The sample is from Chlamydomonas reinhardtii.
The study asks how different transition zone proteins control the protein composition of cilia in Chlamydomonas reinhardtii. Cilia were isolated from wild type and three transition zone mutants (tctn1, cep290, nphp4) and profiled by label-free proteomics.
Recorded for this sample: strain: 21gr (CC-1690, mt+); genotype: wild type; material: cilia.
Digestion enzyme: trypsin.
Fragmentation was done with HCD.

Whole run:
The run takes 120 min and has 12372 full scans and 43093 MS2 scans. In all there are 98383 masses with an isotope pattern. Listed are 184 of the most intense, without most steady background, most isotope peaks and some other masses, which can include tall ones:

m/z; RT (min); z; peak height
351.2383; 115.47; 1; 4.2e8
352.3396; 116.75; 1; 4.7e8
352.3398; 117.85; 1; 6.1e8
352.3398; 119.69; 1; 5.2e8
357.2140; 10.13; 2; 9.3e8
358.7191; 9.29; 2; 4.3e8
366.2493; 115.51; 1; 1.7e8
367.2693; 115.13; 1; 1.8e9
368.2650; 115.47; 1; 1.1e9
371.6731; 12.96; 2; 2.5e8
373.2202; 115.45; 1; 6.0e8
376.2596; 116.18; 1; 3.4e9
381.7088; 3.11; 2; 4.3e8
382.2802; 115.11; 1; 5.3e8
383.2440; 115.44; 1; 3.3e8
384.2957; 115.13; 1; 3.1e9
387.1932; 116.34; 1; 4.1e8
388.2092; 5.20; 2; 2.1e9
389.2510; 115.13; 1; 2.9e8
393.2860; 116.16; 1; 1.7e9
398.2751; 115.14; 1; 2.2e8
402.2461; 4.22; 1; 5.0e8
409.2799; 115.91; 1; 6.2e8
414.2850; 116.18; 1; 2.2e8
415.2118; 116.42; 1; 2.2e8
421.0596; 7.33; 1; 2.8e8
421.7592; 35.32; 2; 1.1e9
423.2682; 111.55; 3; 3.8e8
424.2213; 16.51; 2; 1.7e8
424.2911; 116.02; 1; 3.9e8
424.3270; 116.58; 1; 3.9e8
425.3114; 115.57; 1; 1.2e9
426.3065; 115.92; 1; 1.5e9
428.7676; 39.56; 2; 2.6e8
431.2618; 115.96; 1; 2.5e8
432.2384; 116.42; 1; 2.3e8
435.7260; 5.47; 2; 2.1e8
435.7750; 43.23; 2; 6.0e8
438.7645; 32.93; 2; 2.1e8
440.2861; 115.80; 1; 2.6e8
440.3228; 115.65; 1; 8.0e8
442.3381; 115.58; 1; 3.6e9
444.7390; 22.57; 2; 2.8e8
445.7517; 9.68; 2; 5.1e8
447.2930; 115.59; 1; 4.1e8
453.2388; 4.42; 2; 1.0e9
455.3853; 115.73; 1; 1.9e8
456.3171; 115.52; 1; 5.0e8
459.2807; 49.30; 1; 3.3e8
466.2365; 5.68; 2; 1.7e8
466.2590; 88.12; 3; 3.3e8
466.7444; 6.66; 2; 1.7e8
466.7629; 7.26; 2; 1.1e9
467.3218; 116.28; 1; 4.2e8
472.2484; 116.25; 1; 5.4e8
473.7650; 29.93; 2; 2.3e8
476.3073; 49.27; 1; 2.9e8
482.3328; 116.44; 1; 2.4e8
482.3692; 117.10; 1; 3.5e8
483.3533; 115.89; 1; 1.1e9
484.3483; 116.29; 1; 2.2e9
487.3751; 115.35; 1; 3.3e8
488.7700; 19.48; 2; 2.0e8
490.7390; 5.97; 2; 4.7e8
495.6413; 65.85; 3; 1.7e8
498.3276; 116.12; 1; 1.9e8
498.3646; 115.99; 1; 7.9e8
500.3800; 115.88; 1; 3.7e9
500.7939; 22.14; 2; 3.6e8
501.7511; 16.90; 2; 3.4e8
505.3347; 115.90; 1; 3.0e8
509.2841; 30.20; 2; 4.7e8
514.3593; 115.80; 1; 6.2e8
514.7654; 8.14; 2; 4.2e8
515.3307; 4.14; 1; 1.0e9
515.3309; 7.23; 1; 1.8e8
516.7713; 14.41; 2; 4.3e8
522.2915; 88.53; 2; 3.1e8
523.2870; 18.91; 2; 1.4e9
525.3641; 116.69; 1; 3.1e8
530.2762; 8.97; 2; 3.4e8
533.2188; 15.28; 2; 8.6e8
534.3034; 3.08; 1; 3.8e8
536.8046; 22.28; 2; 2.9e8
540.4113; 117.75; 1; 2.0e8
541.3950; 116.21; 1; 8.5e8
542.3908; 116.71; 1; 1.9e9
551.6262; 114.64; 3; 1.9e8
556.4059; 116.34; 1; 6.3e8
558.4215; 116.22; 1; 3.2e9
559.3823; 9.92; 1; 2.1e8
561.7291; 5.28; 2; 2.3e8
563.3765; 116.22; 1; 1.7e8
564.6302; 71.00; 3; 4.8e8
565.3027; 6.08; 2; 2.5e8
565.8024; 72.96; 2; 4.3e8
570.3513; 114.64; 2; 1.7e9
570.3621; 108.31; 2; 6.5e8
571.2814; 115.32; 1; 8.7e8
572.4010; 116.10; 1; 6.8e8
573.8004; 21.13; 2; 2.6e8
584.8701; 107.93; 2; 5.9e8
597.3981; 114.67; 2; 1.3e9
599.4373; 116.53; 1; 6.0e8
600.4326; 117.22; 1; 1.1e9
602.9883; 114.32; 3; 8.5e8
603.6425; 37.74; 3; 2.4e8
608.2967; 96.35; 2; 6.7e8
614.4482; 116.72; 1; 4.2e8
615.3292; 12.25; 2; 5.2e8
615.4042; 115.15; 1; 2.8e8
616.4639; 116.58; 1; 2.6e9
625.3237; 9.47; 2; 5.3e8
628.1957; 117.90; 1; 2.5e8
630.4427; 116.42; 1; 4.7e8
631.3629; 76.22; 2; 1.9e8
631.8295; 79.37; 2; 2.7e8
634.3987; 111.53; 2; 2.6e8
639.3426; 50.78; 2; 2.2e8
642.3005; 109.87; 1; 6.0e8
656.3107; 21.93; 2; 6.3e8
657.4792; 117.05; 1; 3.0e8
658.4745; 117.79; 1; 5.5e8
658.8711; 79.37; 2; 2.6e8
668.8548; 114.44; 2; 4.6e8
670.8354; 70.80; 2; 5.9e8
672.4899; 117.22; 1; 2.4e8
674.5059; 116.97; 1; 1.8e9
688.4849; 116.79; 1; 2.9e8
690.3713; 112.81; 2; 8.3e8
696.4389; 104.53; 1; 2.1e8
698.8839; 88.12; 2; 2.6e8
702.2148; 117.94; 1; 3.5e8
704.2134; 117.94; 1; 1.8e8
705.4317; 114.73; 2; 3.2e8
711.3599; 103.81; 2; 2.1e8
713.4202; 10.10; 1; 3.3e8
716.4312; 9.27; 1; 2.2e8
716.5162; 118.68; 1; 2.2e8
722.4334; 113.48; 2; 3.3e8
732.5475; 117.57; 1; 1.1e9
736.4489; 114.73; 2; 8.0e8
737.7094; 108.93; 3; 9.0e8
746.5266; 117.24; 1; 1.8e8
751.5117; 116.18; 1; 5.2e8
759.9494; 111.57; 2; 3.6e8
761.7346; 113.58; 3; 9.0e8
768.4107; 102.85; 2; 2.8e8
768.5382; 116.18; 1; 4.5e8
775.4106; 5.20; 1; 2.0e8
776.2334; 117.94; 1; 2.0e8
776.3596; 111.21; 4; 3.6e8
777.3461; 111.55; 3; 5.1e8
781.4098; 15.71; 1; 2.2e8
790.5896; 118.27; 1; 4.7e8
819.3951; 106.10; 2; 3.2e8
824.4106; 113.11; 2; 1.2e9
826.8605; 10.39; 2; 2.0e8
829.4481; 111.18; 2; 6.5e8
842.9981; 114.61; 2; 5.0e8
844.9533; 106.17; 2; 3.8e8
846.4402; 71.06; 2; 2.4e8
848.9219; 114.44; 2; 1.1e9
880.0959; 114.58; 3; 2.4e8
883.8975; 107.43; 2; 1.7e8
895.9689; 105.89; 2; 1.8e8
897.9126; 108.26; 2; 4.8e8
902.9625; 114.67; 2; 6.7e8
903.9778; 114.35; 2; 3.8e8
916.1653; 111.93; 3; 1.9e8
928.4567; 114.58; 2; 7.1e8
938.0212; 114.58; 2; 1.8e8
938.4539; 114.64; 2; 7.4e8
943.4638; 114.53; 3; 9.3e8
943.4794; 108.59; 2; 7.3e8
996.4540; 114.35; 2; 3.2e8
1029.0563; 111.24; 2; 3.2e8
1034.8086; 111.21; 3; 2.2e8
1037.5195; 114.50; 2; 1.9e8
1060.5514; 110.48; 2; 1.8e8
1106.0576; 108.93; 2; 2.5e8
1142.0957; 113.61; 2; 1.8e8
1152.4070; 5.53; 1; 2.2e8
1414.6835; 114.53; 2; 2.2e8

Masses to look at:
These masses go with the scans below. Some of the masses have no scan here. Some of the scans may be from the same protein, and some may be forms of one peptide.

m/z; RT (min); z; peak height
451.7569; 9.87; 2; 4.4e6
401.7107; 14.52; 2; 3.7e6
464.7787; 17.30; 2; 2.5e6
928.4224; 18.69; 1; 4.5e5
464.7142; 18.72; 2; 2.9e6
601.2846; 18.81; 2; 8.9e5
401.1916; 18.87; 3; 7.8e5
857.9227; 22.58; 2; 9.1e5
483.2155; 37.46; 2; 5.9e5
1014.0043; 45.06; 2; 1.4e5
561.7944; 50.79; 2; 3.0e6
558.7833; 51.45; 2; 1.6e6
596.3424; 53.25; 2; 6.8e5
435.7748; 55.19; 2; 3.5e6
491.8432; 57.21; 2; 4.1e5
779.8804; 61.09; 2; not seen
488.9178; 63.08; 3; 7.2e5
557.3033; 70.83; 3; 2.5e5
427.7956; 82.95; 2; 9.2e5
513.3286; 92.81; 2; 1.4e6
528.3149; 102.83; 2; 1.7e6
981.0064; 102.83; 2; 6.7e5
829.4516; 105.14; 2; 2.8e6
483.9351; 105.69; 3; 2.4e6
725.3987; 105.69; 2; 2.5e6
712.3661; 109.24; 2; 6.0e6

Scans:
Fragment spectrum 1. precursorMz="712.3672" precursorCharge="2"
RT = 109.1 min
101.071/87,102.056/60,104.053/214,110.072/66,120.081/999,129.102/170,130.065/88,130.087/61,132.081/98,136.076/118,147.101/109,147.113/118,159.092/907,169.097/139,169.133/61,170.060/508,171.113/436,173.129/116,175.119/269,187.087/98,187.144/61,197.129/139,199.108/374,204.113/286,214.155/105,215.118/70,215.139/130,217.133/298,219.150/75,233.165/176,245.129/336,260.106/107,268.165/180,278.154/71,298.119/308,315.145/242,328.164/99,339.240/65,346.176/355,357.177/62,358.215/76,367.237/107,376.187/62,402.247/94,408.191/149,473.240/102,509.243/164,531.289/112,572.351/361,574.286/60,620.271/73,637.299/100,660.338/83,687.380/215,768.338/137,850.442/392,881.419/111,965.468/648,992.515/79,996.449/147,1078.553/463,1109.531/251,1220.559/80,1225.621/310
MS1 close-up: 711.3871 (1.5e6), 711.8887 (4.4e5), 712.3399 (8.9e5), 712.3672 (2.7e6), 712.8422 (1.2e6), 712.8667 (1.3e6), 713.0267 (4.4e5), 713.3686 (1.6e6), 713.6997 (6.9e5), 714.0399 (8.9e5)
Labelled peaks: y1 +R at 175.119; y3 +QV at 402.247; y5 +AV at 572.351; y6 +D at 687.380; y7 +Y at 850.442; y8 +D at 965.468; y9 +L at 1078.553; y10 +F at 1225.621; b2 +TP at 199.108; b3 +F at 346.176; b5 +LD at 574.286; b3-18 at 328.164; a2 at 171.113; PF-28 internal at 217.133; PF internal at 245.129; PFL internal at 358.215; FLD internal at 376.187; PFLD internal at 473.240; Q immonium at 101.071; F immonium at 120.081; Y immonium at 136.076
Rank 1: TPFLDYDAVQVR 0.99
Protein: EF-hand domain-containing protein (CHLRE_16g652400v5, A0A2K3CSY2)
Another precursor seems to contribute: WQLDLMQTC[Carbamidomethyl]TK/2 at m/z 712.34, with y1 at 147.113; b2 at 315.145; y3 at 408.191; y5 at 637.299; y6 at 768.338; y7 at 881.419; y8 at 996.449; y9 at 1109.531

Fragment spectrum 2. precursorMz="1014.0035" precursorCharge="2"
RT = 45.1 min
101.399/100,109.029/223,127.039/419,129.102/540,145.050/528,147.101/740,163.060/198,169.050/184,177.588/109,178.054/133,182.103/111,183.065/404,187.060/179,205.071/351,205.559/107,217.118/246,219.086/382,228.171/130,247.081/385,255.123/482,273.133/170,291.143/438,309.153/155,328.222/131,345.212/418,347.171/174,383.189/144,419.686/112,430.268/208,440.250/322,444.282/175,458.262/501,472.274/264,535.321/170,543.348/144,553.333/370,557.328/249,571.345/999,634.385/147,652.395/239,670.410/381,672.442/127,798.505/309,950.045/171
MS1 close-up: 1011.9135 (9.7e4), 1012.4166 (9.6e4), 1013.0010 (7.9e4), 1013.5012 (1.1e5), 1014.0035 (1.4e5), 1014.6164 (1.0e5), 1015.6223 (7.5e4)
Labelled peaks: -
Rank 1: unassigned

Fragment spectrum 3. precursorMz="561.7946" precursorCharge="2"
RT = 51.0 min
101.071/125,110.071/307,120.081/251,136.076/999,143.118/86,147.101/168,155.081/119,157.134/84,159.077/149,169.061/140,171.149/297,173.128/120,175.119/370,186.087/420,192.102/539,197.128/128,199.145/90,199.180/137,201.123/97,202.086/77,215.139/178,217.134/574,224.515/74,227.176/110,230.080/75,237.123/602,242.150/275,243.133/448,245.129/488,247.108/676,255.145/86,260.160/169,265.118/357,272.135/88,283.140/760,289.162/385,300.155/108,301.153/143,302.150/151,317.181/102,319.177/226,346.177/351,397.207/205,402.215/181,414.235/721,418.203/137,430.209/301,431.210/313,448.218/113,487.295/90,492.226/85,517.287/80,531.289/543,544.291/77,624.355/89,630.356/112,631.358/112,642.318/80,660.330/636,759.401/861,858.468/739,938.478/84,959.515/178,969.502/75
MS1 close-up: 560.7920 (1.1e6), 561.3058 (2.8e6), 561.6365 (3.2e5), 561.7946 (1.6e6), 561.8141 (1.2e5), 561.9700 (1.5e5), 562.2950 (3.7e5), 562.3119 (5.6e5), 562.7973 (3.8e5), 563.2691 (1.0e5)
Labelled peaks: y1 +R at 175.119; y2 +N at 289.162; y3 +E at 418.203; y4 +L at 531.289; y5 +E at 660.330; y6 +V at 759.401; y7 +V at 858.468; y8 +T at 959.515; b2 +YT at 265.118; y2-17 at 272.135; y5-18 at 642.318; b2-18 at 247.108; b3-18 at 346.177; a2 at 237.123; VV-28 internal at 171.149; TV-28 internal at 173.128; VV internal at 199.145; TV internal at 201.123; EL-28 internal at 215.139; EL internal at 243.133; Y immonium at 136.076
Rank 1: YTVVELENR 0.99
Protein: Uncharacterized protein (CHLRE_12g550400v5, A8IYH1)

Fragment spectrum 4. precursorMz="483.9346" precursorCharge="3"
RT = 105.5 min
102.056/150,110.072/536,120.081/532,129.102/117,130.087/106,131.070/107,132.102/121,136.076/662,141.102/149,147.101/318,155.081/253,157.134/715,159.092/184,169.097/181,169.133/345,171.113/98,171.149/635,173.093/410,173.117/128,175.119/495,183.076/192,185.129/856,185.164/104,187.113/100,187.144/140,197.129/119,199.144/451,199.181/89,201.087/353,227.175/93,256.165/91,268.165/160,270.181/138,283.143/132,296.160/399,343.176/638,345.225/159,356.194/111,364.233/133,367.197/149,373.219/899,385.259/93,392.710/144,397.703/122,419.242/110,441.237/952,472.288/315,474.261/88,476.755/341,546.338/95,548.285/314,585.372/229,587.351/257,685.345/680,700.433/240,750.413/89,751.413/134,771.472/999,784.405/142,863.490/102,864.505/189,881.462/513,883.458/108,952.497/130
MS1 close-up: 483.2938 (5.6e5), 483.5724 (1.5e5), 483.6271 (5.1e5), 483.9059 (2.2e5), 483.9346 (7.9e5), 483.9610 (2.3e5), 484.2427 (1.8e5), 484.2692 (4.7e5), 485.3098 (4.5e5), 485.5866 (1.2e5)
Labelled peaks: y1 +R at 175.119; y3 +IM at 419.242; y4 +E at 548.285; y5 +H at 685.345; y5(2+) at 343.176; y6 +V at 784.405; y6(2+) at 392.710; y7 +P at 881.462; y7(2+) at 441.237; y8 +A at 952.497; y8(2+) at 476.755; b2 +EA at 201.087; b2-18 at 183.076; b3-18 at 296.160; b4-18 at 367.197; a1 at 102.056; a2 at 173.093; ALA internal at 256.165; APV internal at 268.165; H immonium at 110.072
Rank 1: EALALAPVHEIMR 0.99
Protein: EF-hand domain-containing protein (CHLRE_16g652400v5, A0A2K3CSY2)

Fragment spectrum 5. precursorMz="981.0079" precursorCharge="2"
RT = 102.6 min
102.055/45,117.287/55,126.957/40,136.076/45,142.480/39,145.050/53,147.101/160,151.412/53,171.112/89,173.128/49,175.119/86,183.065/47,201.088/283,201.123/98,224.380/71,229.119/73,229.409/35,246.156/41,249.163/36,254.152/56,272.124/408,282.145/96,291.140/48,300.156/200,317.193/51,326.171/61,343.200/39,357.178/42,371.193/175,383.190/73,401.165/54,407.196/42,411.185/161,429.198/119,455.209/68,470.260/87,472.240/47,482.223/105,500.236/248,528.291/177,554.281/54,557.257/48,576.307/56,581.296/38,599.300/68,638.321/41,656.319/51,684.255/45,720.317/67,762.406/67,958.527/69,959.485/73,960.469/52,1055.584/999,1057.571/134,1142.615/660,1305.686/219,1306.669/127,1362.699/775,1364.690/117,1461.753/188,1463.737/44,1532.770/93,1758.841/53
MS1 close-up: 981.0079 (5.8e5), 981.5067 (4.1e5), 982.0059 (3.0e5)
Labelled peaks: y1 +R at 175.119; y2 +A at 246.156; y3 +A at 317.193; y6 +TSA at 576.307; y8 +SV at 762.406; y10 +PV at 958.527; y11 +P at 1055.584; y11(2+) at 528.291; y12 +S at 1142.615; y13 +Y at 1305.686; y14 +G at 1362.699; y15 +V at 1461.753; b2 +EV at 229.119; b3 +A at 300.156; b4 +E at 429.198; b5 +A at 500.236; b6 +V at 599.300; b7 +G at 656.319; b3-18 at 282.145; b4-18 at 411.185; b5-18 at 482.223; b6-18 at 581.296; b7-18 at 638.321; a1 at 102.055; a2 at 201.123; a5 at 472.240; VA internal at 171.112; AE internal at 201.088; AEA internal at 272.124; EAVG internal at 357.178; VAEA internal at 371.193; Y immonium at 136.076
Rank 1: EVAEAVGYSPPVSVTSAAAR 0.99
Protein: Calpain catalytic domain-containing protein (CHLRE_17g728300v5, A0A2K3CQR8)

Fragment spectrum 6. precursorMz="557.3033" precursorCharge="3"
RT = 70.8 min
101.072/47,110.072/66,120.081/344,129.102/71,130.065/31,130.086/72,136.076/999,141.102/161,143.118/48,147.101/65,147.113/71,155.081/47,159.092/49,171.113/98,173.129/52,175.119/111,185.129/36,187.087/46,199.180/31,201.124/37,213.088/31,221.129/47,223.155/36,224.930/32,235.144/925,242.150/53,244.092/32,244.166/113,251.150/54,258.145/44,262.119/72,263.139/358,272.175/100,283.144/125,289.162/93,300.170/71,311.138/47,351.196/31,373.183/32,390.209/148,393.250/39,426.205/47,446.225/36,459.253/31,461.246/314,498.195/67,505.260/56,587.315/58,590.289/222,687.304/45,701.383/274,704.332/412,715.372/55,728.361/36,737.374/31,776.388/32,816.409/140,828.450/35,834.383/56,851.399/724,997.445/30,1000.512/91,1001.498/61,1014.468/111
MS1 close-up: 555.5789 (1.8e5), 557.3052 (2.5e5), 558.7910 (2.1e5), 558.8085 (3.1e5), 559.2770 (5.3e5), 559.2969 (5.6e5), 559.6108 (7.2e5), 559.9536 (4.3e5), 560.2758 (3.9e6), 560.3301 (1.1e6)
Labelled peaks: -
Rank 1: no reliable match

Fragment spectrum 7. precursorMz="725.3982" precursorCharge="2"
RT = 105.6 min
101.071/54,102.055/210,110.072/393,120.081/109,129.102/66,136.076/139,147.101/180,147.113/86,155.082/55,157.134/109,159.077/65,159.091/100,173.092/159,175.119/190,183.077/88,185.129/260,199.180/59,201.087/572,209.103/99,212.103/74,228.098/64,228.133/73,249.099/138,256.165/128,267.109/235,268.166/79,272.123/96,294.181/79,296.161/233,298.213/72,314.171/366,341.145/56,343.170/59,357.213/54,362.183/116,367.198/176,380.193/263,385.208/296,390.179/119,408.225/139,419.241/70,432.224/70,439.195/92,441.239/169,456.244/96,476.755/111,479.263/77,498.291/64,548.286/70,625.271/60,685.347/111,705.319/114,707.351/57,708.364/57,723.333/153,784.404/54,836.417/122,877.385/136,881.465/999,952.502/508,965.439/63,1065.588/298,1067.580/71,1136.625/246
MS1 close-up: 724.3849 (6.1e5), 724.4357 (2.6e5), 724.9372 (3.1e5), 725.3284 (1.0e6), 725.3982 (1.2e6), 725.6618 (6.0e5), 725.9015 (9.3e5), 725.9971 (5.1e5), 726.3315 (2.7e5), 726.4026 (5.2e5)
Same neutral mass as scan 4, at another charge and at about the same time. Shared peaks include scan 4's y1, y3, y4, y5, y7, y7(2+), y8 and y8(2+).
Labelled peaks: y1 +R at 175.119; y3 +IM at 419.241; y4 +E at 548.286; y5 +H at 685.347; y7 +PV at 881.465; y7(2+) at 441.239; y8 +A at 952.502; y8(2+) at 476.755; y9 +L at 1065.588; y10 +A at 1136.625; b2 +EA at 201.087; b3 +L at 314.171; b4 +A at 385.208; b5 +L at 498.291; b2-18 at 183.077; b3-18 at 296.161; b4-18 at 367.198; a1 at 102.055; a2 at 173.092; a4 at 357.213; AL-28 internal at 157.134; AL internal at 185.129; HE-18 internal at 249.099; ALA internal at 256.165; HE internal at 267.109; APV internal at 268.166; LAL internal at 298.213; HEI-18 internal at 362.183; HEI internal at 380.193; VHEI internal at 479.263; PVHEIM internal at 707.351; H immonium at 110.072
Rank 1: EALALAPVHEIMR 0.99
Protein: EF-hand domain-containing protein (CHLRE_16g652400v5, A0A2K3CSY2)

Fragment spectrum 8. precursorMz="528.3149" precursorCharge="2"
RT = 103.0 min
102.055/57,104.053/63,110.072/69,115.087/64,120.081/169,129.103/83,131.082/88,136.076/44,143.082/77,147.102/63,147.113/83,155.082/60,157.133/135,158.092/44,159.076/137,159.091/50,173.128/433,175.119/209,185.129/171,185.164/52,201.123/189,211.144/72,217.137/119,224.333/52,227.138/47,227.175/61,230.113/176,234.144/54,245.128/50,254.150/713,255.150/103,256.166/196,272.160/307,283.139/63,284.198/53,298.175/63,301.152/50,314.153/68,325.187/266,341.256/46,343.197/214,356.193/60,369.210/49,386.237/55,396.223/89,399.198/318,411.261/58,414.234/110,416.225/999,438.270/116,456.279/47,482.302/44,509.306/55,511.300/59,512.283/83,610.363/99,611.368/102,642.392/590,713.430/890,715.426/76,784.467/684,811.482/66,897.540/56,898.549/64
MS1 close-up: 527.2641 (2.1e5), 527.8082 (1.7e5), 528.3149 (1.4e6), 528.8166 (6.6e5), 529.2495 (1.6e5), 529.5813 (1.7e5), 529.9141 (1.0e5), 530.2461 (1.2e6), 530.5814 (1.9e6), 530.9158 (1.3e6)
Labelled peaks: y1 +R at 175.119; y4 +PGS at 416.225; y6 +LL at 642.392; y7 +A at 713.430; y8 +A at 784.467; b2 +AS at 159.076; b3 +L at 272.160; b4 +A at 343.197; b5 +A at 414.234; y1-17 at 158.092; y4-17 at 399.198; y5-18 at 511.300; y5-17 at 512.283; b3-18 at 254.150; b4-18 at 325.187; b5-18 at 396.223; b6-18 at 509.306; a2 at 131.082; a5 at 386.237; AA-28 internal at 115.087; AA internal at 143.082; PG internal at 155.082; LA-28 internal at 157.133; SL-28 internal at 173.128; LA internal at 185.129; SL internal at 201.123; LP internal at 211.144; LL internal at 227.175; LAA internal at 256.166
Rank 1: ASLAALLPGSR 0.99
Protein: EF-hand domain-containing protein (CHLRE_16g652400v5, A0A2K3CSY2)

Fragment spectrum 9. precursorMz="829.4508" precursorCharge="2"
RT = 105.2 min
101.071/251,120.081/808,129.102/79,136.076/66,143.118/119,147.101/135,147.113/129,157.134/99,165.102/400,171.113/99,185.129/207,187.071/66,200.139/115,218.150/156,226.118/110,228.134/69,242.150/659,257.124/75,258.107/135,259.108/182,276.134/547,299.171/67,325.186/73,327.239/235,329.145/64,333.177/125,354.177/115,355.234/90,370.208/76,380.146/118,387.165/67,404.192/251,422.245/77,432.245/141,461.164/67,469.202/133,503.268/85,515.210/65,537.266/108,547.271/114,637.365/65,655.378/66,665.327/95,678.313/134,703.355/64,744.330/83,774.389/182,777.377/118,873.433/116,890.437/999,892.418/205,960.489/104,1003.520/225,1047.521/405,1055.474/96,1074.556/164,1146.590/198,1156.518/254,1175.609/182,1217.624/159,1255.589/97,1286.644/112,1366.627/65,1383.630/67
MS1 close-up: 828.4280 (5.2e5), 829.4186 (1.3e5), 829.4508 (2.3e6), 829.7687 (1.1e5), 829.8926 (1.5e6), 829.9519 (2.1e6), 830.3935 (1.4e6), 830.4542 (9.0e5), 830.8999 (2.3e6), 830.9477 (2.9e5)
Labelled peaks: y1 +K at 147.113; y4 +DFQ at 537.266; y5 +Q at 665.327; y7 +PQ at 890.437; y8 +L at 1003.520; y9 +A at 1074.556; y10 +T at 1175.609; b2 +LA at 185.129; b3 +G at 242.150; b4 +L at 355.234; b7 +QTA at 655.378; y1-18 at 129.102; y11-17 at 1286.644; b7-18 at 637.365; a2 at 157.134; a4 at 327.239; GLQ internal at 299.171; PQQ internal at 354.177; AGLQ internal at 370.208; PQQD internal at 469.202; PQQDFQ internal at 744.330; Q immonium at 101.071; F immonium at 120.081
Rank 1: LAGLQTALPQQDFQK 0.99
Protein: EF-hand domain-containing protein (CHLRE_16g652400v5, A0A2K3CSY2)
Another precursor seems to contribute: FQQVTYDVMDVDAK/2 at m/z 829.89, with y2 at 218.150; b2 at 276.134; y3 at 333.177; b3 at 404.192; y4 at 432.245; y5 at 547.271; y6 at 678.313; y7 at 777.377; y9 at 1055.474; y10 at 1156.518; y11 at 1255.589

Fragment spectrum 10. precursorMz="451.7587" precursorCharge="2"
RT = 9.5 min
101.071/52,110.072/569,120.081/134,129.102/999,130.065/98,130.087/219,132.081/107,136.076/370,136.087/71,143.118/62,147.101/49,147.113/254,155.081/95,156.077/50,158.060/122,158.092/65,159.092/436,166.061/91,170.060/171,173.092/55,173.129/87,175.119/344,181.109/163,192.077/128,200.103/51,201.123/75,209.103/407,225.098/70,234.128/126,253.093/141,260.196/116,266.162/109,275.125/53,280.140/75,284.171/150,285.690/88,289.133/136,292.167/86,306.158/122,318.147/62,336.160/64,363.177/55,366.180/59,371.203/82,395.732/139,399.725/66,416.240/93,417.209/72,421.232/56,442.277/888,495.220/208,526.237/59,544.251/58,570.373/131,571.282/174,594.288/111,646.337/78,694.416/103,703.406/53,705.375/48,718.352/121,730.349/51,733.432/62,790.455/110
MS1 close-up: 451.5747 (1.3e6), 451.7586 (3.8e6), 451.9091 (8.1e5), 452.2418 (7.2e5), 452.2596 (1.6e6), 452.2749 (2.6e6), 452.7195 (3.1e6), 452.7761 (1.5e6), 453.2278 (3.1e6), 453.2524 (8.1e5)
Labelled peaks: y1 +K at 147.113; y2 +L at 260.196; y6 at 694.416; y7(2+) +H at 416.240; b2 +AH at 209.103; b3 +A at 280.140; b5 +YT at 544.251; y1-18 at 129.102; y1-17 at 130.087; b5-18 at 526.237; a2 at 181.109; H immonium at 110.072; Y immonium at 136.076
Rank 1: AHAYTVLK 0.99
Protein: Calpain catalytic domain-containing protein (CHLRE_17g728300v5, A0A2K3CQR8)
Another precursor seems to contribute: HDLEVLPQHHK/3 at m/z 451.57, with b2 at 253.093; y2 at 284.171; b3 at 366.180; y3 at 421.232; b4 at 495.220; b5 at 594.288; y5 at 646.337

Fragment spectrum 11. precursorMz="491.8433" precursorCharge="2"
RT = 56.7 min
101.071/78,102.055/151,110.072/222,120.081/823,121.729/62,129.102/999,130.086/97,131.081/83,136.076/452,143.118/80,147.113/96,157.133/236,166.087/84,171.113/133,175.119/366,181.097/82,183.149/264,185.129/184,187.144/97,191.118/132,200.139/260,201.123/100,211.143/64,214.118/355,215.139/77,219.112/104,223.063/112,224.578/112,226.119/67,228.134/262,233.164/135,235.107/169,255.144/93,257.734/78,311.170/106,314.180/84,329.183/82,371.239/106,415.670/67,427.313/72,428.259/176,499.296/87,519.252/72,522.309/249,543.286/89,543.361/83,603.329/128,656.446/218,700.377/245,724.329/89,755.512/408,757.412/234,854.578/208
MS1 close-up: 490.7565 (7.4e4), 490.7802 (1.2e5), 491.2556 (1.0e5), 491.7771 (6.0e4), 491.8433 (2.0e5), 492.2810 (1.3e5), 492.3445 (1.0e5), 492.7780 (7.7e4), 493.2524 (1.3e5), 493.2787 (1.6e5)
Labelled peaks: y1 +R at 175.119; y5 at 543.361; y6 +L at 656.446; y7 +V at 755.512; y8 +V at 854.578; y3-17 at 314.180; b2-17 at 211.143
Rank 1: KVVLLVGVR 0.99
Protein: EF-hand domain-containing protein (CHLRE_16g652400v5, A0A2K3CSY2)
Another precursor seems to contribute: NLTIDGVPR/2 at m/z 492.78, with b2 at 228.134; b3 at 329.183; y3 at 371.239; y4 at 428.259; y5 at 543.286

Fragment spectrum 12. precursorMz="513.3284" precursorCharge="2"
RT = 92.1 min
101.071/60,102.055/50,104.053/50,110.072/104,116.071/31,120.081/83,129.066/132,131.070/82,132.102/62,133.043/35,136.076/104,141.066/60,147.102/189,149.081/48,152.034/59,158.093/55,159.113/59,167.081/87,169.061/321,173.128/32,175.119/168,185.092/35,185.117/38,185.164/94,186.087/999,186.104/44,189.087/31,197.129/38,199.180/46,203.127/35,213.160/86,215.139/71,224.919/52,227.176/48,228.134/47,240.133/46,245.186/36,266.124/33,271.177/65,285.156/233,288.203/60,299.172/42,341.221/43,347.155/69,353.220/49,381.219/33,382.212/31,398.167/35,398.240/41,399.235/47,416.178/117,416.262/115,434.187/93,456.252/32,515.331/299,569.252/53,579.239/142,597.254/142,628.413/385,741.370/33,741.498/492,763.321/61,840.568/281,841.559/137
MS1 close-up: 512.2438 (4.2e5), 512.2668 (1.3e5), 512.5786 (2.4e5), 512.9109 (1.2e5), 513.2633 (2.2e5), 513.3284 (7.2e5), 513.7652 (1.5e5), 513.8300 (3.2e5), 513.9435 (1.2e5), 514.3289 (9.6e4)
Labelled peaks: y1 +R at 175.119; y2 +L at 288.203; y3 +Q at 416.262; y4 +V at 515.331; y5 +L at 628.413; y6 +L at 741.498; y7 +V at 840.568; b2 +GQ at 186.087; b3 +V at 285.156; b4 +L at 398.240; y2-17 at 271.177; y3-17 at 399.235; b2-17 at 169.061; a2 at 158.093; VL-28 internal at 185.164; LL-28 internal at 199.180; VL internal at 213.160; LL internal at 227.176; QV internal at 228.134; QVL internal at 341.221; Q immonium at 101.071
Rank 1: GQVLLVQLR 0.99
Protein: Calpain catalytic domain-containing protein (CHLRE_17g728300v5, A0A2K3CQR8)

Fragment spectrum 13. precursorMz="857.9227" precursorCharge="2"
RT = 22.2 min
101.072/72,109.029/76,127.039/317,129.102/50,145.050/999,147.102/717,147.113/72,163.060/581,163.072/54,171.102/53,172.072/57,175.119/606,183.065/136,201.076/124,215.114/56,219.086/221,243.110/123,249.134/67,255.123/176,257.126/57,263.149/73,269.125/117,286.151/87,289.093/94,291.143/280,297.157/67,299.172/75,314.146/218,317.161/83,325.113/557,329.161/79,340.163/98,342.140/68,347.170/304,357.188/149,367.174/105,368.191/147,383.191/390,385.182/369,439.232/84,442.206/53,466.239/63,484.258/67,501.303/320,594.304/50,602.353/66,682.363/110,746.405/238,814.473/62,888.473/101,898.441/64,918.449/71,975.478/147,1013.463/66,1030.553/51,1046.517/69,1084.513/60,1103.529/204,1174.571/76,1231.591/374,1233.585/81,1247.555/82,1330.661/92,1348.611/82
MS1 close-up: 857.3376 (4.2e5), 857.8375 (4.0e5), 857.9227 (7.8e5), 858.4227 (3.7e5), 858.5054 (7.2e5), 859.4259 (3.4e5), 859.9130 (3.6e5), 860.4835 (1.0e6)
Labelled peaks: y1 +K at 147.113; y5 at 501.303; y6 +T at 602.353; y8 +GS at 746.405; y10 +GN[Deamidated] at 918.449; y11 +G at 975.478; y12 +A at 1046.517; y13 +G at 1103.529; y14 +A at 1174.571; y15 +G at 1231.591; y16 +V at 1330.661; b3 +GGG at 172.072; b4 +A at 243.110; b5 +A at 314.146; b6 +A at 385.182; b7 +V at 484.258; y1-18 at 129.102; b6-18 at 367.174; b7-18 at 466.239; b9-18 at 594.304; a4 at 215.114; a5 at 286.151; a6 at 357.188; GGAA internal at 257.126; AAVG internal at 299.172
Rank 1: GGGAAAVGAGAGGN[Deamidated]GSTPTGVK 0.98
Protein: EF-hand domain-containing protein (CHLRE_16g652400v5, A0A2K3CSY2)

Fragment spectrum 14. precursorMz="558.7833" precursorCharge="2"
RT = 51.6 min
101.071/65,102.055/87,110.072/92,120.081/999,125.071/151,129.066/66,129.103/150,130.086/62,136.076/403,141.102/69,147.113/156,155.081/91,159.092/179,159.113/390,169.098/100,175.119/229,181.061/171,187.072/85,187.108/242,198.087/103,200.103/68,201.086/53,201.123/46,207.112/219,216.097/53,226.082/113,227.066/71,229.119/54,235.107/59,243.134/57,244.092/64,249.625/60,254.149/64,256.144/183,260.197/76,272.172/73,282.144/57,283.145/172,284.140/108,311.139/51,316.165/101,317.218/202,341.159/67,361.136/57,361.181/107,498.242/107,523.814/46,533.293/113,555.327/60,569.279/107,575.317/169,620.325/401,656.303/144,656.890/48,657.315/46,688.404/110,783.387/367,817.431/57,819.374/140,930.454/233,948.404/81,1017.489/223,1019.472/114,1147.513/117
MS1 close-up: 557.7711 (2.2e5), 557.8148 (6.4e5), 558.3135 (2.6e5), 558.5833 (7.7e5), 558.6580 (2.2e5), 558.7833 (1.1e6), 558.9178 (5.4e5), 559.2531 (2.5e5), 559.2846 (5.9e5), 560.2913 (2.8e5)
Labelled peaks: y1 +K at 147.113; y2 +I at 260.197; y3 +G at 317.218; y5 +SE at 533.293; y6 +S at 620.325; y7 +Y at 783.387; y8 +F at 930.454; y9 +S at 1017.489; b2 +VS at 187.108; y1-18 at 129.103; y1-17 at 130.086; b2-18 at 169.098; b3-18 at 316.165; a2 at 159.113; EG internal at 187.072; SF-28 internal at 207.112; SF internal at 235.107; FY-28 internal at 283.145; FY internal at 311.139; SSEG internal at 361.136; E immonium at 102.055; F immonium at 120.081; Y immonium at 136.076
Rank 1: VSFYSSEGIK 0.99
Protein: EF-hand domain-containing protein (CHLRE_16g652400v5, A0A2K3CSY2)
Another precursor seems to contribute: QDPWGAAEYSAHADR/3 at m/z 558.58, with y1 at 175.119; b2 at 244.092; y3 at 361.181; y4 at 498.242; y5 at 569.279; y7 at 819.374; y11 at 1147.513

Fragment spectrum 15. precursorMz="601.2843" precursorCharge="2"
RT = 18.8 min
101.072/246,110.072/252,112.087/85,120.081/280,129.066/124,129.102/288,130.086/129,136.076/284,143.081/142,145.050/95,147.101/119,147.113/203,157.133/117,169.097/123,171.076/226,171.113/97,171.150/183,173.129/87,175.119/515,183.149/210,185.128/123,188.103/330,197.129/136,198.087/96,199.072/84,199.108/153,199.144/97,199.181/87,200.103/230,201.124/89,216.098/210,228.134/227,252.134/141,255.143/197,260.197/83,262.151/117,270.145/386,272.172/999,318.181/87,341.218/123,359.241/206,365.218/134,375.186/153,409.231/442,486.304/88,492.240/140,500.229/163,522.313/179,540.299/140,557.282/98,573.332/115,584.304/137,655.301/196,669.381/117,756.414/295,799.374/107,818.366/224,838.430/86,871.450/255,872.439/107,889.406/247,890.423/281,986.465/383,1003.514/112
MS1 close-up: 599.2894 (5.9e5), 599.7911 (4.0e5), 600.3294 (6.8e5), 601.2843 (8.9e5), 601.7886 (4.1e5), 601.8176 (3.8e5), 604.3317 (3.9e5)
Labelled peaks: y1 +R at 175.119; y2 +P at 272.172; y3 +H at 409.231; y4 +I at 522.313; y5 +F at 669.381; y6 +S at 756.414; y7 +D at 871.450; y8 +D at 986.465; b2 +NT at 216.098; y2-17 at 255.143; b2-18 at 198.087; b2-17 at 199.072; a2 at 188.103; H immonium at 110.072; R-17 immonium at 112.087; F immonium at 120.081
Rank 1: NTDDSFIHPR 0.99
Protein: EF-hand domain-containing protein (CHLRE_16g652400v5, A0A2K3CSY2)

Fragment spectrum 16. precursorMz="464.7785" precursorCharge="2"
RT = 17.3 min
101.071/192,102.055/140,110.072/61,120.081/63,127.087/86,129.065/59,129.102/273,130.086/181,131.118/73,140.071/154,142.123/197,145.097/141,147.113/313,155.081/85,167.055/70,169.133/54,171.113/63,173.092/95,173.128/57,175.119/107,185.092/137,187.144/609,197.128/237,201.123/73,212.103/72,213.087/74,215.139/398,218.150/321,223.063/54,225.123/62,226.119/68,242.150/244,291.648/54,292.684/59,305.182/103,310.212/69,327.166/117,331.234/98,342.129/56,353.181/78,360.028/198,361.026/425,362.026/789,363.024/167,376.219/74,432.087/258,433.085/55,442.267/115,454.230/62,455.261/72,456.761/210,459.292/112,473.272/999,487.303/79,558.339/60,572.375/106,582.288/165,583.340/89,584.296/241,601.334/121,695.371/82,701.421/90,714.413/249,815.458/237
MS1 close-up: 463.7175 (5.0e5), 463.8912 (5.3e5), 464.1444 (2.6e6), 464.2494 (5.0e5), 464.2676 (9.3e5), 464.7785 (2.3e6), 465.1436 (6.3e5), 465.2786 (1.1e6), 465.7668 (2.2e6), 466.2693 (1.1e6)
Labelled peaks: y1 +K at 147.113; y3 +GT at 305.182; y4 +A at 376.219; y5 +P at 473.272; y6 +Q at 601.334; y7 +I at 714.413; y8 +T at 815.458; b2 +IT at 215.139; y1-18 at 129.102; y1-17 at 130.086; y5-18 at 455.261; b2-18 at 197.128; b3-18 at 310.212; a2 at 187.144; PAG internal at 226.119; PAGT internal at 327.166; Q immonium at 101.071
Rank 1: ITIQPAGTK 0.99
Protein: EF-hand domain-containing protein (CHLRE_16g652400v5, A0A2K3CSY2)
Another precursor seems to contribute: QTEIQIAK/2 at m/z 465.77, with y2 at 218.150; y3 at 331.234; y4 at 459.292; y5 at 572.375; y6 at 701.421

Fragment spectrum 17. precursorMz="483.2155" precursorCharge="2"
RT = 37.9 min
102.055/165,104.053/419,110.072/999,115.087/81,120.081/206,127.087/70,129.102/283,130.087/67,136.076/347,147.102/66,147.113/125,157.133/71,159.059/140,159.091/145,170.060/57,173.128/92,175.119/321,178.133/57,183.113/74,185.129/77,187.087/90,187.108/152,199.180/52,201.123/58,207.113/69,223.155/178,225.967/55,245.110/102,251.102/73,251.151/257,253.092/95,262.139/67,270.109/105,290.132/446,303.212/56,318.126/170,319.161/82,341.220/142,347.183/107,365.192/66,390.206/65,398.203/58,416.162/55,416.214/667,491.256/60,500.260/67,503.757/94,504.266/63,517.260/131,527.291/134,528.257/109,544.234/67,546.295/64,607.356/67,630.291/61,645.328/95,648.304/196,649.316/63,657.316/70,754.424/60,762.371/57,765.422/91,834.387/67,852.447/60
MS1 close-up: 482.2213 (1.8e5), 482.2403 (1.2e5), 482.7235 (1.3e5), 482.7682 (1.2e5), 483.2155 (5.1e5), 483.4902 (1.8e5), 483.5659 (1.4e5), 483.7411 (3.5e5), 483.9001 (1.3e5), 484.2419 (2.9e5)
Labelled peaks: y1 +K at 147.113; y2 +D at 262.139; y3 +G at 319.161; y4 +P at 416.214; y5 +T at 517.260; y6 +M at 648.304; y7 +W at 834.387; b2 +MW at 318.126; y1-18 at 129.102; y1-17 at 130.087; y2-17 at 245.110; y4-18 at 398.203; y6-18 at 630.291; a2 at 290.132; PGD internal at 270.109; M immonium at 104.053; W immonium at 159.091
Rank 1: MWMTPGDK 0.99
Protein: EF-hand domain-containing protein (CHLRE_16g652400v5, A0A2K3CSY2)
Another precursor seems to contribute: HLNYLLHDYSEENKR/4 at m/z 483.49, with y1 at 175.119; b2 at 251.151; y2 at 303.212; b3 at 365.192; b4 at 528.257; y4 at 546.295; b6 at 754.424; y6 at 762.371

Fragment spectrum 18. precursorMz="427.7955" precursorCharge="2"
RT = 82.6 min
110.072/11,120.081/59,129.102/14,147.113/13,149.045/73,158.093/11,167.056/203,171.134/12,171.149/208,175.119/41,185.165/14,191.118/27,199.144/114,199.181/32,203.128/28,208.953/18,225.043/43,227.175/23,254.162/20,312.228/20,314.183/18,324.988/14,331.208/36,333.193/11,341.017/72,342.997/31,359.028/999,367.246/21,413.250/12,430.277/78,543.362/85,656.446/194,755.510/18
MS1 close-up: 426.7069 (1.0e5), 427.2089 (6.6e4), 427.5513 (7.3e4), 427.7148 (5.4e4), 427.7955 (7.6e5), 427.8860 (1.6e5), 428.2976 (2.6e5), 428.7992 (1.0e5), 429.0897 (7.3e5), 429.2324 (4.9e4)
Relative to scan 11, this peptide measures about 128.10 Da lighter. The peaks in common include that scan's y1, y5, y6 and y7.
Labelled peaks: y1 +R at 175.119; y3 +GV at 331.208; y4 +V at 430.277; y5 +L at 543.362; y6 +L at 656.446; y7 +V at 755.510; b2 +VV at 199.144; b3 +L at 312.228; y1-17 at 158.093; y3-17 at 314.183; y4-17 at 413.250; a2 at 171.149
Rank 1: VVLLVGVR 0.99
Protein: EF-hand domain-containing protein (CHLRE_16g652400v5, A0A2K3CSY2)

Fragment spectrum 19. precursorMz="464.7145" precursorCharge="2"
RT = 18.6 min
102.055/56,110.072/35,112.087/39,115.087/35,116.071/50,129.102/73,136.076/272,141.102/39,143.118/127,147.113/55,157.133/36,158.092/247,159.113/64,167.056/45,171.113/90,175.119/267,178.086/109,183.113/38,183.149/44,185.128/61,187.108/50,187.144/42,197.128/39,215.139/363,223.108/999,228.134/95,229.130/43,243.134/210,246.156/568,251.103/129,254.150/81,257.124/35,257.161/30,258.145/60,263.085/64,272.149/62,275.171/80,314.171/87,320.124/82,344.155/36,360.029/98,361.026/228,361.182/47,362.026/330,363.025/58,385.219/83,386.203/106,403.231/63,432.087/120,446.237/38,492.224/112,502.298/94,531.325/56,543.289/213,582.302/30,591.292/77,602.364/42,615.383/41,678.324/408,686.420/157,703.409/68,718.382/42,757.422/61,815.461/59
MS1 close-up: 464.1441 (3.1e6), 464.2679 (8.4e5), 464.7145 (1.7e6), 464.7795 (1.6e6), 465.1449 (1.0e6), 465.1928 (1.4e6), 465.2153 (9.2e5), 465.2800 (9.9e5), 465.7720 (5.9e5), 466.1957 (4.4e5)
Labelled peaks: y1 +R at 175.119; y2 +A at 246.156; y3 +D at 361.182; y4 +M at 492.224; y5 +V at 591.292; y6 +S at 678.324; b2 +SY at 251.103; y1-17 at 158.092; y2-17 at 229.130; y3-17 at 344.155; b3-18 at 320.124; a2 at 223.108; SV-28 internal at 159.113; SV internal at 187.108; R-17 immonium at 112.087; Y immonium at 136.076
Rank 1: SYSVMDAR 0.99
Protein: Calpain catalytic domain-containing protein (CHLRE_17g728300v5, A0A2K3CQR8)
Another precursor seems to contribute: LEALVQQK/2 at m/z 464.78, with y1 at 147.113; b2 at 243.134; y2 at 275.171; b3 at 314.171; y3 at 403.231; y4 at 502.298; y5 at 615.383; y6 at 686.420; y7 at 815.461

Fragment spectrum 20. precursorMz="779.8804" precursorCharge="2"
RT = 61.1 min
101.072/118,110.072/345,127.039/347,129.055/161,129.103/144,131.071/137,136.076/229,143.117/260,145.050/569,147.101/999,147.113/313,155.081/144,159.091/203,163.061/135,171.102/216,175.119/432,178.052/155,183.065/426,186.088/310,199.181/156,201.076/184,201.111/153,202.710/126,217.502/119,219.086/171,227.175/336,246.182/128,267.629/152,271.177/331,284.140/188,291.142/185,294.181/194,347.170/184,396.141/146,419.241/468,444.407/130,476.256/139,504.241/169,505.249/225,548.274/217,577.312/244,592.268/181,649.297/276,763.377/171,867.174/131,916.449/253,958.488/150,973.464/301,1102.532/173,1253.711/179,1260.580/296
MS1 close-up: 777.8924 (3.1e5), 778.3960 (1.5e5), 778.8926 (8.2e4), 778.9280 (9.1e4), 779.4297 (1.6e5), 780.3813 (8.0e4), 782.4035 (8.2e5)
Labelled peaks: y1 +K at 147.113; y2 +V at 246.182; y5 +AC[Carbamidomethyl]D at 592.268; y6 +G at 649.297; y9 +GPL at 916.449; y10 +G at 973.464; y11 +E at 1102.532; y13 +GT at 1260.580; b3 +AGG at 186.088; y1-18 at 129.103; a2 at 101.072
Rank 1: AGGIGTEGGPLGAC[Carbamidomethyl]DVK 0.99
Protein: UspA domain-containing protein (CHLRE_10g449700v5, A0A2K3DB40)

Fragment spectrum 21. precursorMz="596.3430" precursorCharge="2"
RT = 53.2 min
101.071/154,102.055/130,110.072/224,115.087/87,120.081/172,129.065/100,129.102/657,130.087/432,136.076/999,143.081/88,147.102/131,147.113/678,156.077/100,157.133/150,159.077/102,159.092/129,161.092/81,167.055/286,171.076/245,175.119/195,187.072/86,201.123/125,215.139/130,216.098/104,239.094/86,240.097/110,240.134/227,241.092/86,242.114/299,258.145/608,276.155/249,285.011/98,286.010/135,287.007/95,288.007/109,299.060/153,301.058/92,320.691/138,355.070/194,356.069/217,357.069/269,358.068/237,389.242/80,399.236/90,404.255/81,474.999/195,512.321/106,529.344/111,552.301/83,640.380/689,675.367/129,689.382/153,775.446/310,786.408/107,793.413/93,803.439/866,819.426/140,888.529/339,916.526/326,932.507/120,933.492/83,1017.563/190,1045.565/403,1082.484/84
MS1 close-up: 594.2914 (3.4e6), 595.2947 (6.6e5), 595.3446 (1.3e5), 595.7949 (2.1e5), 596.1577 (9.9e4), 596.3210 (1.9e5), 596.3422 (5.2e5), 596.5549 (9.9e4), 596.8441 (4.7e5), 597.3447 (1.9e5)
Labelled peaks: y1 +K at 147.113; y2 +E at 276.155; y3 +I at 389.242; y4 +Y at 552.301; b3 +RLE at 399.236; b4 +L at 512.321; b5 +Q at 640.380; b5(2+) at 320.691; b6 +Y at 803.439; b7 +I at 916.526; b8 +E at 1045.565; y1-18 at 129.102; y1-17 at 130.087; y2-18 at 258.145; y6-18 at 775.446; y8-18 at 1017.563; b6-17 at 786.408; a7 at 888.529; Q immonium at 101.071; E immonium at 102.055; Y immonium at 136.076
Rank 1: RLELQYIEK 0.99
Protein: Calpain catalytic domain-containing protein (CHLRE_17g728300v5, A0A2K3CQR8)

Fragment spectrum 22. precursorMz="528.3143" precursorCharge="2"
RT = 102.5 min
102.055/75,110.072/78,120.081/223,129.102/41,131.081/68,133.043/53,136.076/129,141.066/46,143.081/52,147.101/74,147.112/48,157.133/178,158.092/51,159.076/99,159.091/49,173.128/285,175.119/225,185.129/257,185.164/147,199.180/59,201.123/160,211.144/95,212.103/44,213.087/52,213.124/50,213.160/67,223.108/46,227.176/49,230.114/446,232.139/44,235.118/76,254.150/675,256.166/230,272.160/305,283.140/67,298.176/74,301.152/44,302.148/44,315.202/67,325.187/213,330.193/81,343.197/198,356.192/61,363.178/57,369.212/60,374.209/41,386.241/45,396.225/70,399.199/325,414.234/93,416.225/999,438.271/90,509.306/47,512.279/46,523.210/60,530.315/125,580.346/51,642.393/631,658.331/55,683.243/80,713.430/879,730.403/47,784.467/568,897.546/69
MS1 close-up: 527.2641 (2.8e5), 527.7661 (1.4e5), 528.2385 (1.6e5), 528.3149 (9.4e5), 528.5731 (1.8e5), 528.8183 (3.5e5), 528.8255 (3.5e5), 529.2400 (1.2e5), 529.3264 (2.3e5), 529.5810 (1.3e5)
The same precursor as scan 8. The peaks in common include scan 8's b3, b4, b5, y1, y4, y6, y7 and y8.
Labelled peaks: y1 +R at 175.119; y4 +PGS at 416.225; y6 +LL at 642.393; y7 +A at 713.430; y8 +A at 784.467; y9 +L at 897.546; b2 +AS at 159.076; b3 +L at 272.160; b4 +A at 343.197; b5 +A at 414.234; y1-17 at 158.092; y3-17 at 302.148; y4-17 at 399.199; y5-17 at 512.279; b2-18 at 141.066; b3-18 at 254.150; b4-18 at 325.187; b5-18 at 396.225; b6-18 at 509.306; a2 at 131.081; a4 at 315.202; a5 at 386.241; AA internal at 143.081; LA-28 internal at 157.133; SL-28 internal at 173.128; LA internal at 185.129; LL-28 internal at 199.180; SL internal at 201.123; LP internal at 211.144; LL internal at 227.176; LAA internal at 256.166
Rank 1: ASLAALLPGSR 0.99
Protein: EF-hand domain-containing protein (CHLRE_16g652400v5, A0A2K3CSY2)

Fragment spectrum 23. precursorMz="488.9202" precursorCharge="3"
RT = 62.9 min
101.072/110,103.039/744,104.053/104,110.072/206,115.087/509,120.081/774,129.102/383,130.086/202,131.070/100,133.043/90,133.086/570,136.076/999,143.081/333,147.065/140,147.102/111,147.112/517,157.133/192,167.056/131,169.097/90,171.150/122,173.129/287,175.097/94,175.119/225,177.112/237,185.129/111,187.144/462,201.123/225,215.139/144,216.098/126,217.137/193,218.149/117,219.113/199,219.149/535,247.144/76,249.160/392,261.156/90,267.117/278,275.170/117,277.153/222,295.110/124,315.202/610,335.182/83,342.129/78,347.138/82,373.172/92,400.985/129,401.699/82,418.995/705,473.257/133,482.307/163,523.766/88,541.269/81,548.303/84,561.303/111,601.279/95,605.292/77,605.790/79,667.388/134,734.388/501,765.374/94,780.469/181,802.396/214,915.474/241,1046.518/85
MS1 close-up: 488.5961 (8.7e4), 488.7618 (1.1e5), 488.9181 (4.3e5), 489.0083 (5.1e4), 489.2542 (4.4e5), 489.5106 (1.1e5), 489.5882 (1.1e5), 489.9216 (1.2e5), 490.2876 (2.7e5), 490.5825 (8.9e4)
Labelled peaks: y1 +K at 147.112; y2 +A at 218.149; y3 +P at 315.202; y7 at 802.396; y7(2+) at 401.699; y8 +L at 915.474; y9 +M at 1046.518; y9(2+) at 523.766; y10(2+) +Y at 605.292; b2 +AA at 143.081; y1-18 at 129.102; y1-17 at 130.086; y2-17 at 201.123; y6-18(2+) at 335.182; a2 at 115.087; DEK internal at 373.172; M immonium at 104.053; Y immonium at 136.076; y10(2+) isotope at 605.790
Rank 1: AALYMLDEKDPAK 0.99
Protein: Calpain catalytic domain-containing protein (CHLRE_17g728300v5, A0A2K3CQR8)

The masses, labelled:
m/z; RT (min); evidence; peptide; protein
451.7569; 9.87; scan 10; AHAYTVLK; Calpain catalytic domain-containing protein (A0A2K3CQR8)
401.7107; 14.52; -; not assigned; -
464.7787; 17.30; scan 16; ITIQPAGTK; EF-hand domain-containing protein (A0A2K3CSY2)
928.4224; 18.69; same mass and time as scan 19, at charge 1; SYSVMDAR; Calpain catalytic domain-containing protein (A0A2K3CQR8)
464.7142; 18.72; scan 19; SYSVMDAR; Calpain catalytic domain-containing protein (A0A2K3CQR8)
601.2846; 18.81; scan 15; NTDDSFIHPR; EF-hand domain-containing protein (A0A2K3CSY2)
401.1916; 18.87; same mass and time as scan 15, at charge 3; NTDDSFIHPR; EF-hand domain-containing protein (A0A2K3CSY2)
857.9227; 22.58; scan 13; GGGAAAVGAGAGGN[Deamidated]GSTPTGVK; EF-hand domain-containing protein (A0A2K3CSY2)
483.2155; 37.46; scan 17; MWMTPGDK; EF-hand domain-containing protein (A0A2K3CSY2)
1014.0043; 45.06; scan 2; not assigned; -
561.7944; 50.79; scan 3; YTVVELENR; Uncharacterized protein (A8IYH1)
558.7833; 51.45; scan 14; VSFYSSEGIK; EF-hand domain-containing protein (A0A2K3CSY2)
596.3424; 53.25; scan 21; RLELQYIEK; Calpain catalytic domain-containing protein (A0A2K3CQR8)
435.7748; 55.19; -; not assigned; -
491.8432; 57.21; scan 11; KVVLLVGVR; EF-hand domain-containing protein (A0A2K3CSY2)
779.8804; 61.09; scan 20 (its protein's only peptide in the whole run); AGGIGTEGGPLGAC[Carbamidomethyl]DVK; UspA domain-containing protein (A0A2K3DB40) (rests on one peptide)
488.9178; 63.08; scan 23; AALYMLDEKDPAK; Calpain catalytic domain-containing protein (A0A2K3CQR8)
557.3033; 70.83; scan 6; not assigned; -
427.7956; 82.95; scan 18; VVLLVGVR; EF-hand domain-containing protein (A0A2K3CSY2)
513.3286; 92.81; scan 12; GQVLLVQLR; Calpain catalytic domain-containing protein (A0A2K3CQR8)
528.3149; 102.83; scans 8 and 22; ASLAALLPGSR; EF-hand domain-containing protein (A0A2K3CSY2)
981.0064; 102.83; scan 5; EVAEAVGYSPPVSVTSAAAR; Calpain catalytic domain-containing protein (A0A2K3CQR8)
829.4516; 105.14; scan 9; LAGLQTALPQQDFQK; EF-hand domain-containing protein (A0A2K3CSY2)
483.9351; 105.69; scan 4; EALALAPVHEIMR; EF-hand domain-containing protein (A0A2K3CSY2)
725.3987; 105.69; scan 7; EALALAPVHEIMR; EF-hand domain-containing protein (A0A2K3CSY2)
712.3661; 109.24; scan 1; TPFLDYDAVQVR; EF-hand domain-containing protein (A0A2K3CSY2)

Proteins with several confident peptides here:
- Scans 1, 4, 7, 8, 9, 11, 13, 14, 15, 16, 17, 18 and 22: 11 peptides of EF-hand domain-containing protein (CHLRE_16g652400v5, A0A2K3CSY2). These scans cover residues 27-41, 218-227, 353-363, 371-383, 393-414, 585-594, 642-650, 752-759, 768-779 and 795-803 of its 2863 residues.
- Scans 5, 10, 12, 19, 21 and 23: 6 peptides of Calpain catalytic domain-containing protein (CHLRE_17g728300v5, A0A2K3CQR8). These scans cover residues 250-262, 302-309, 319-327, 353-372, 608-616 and 674-681 of its 951 residues.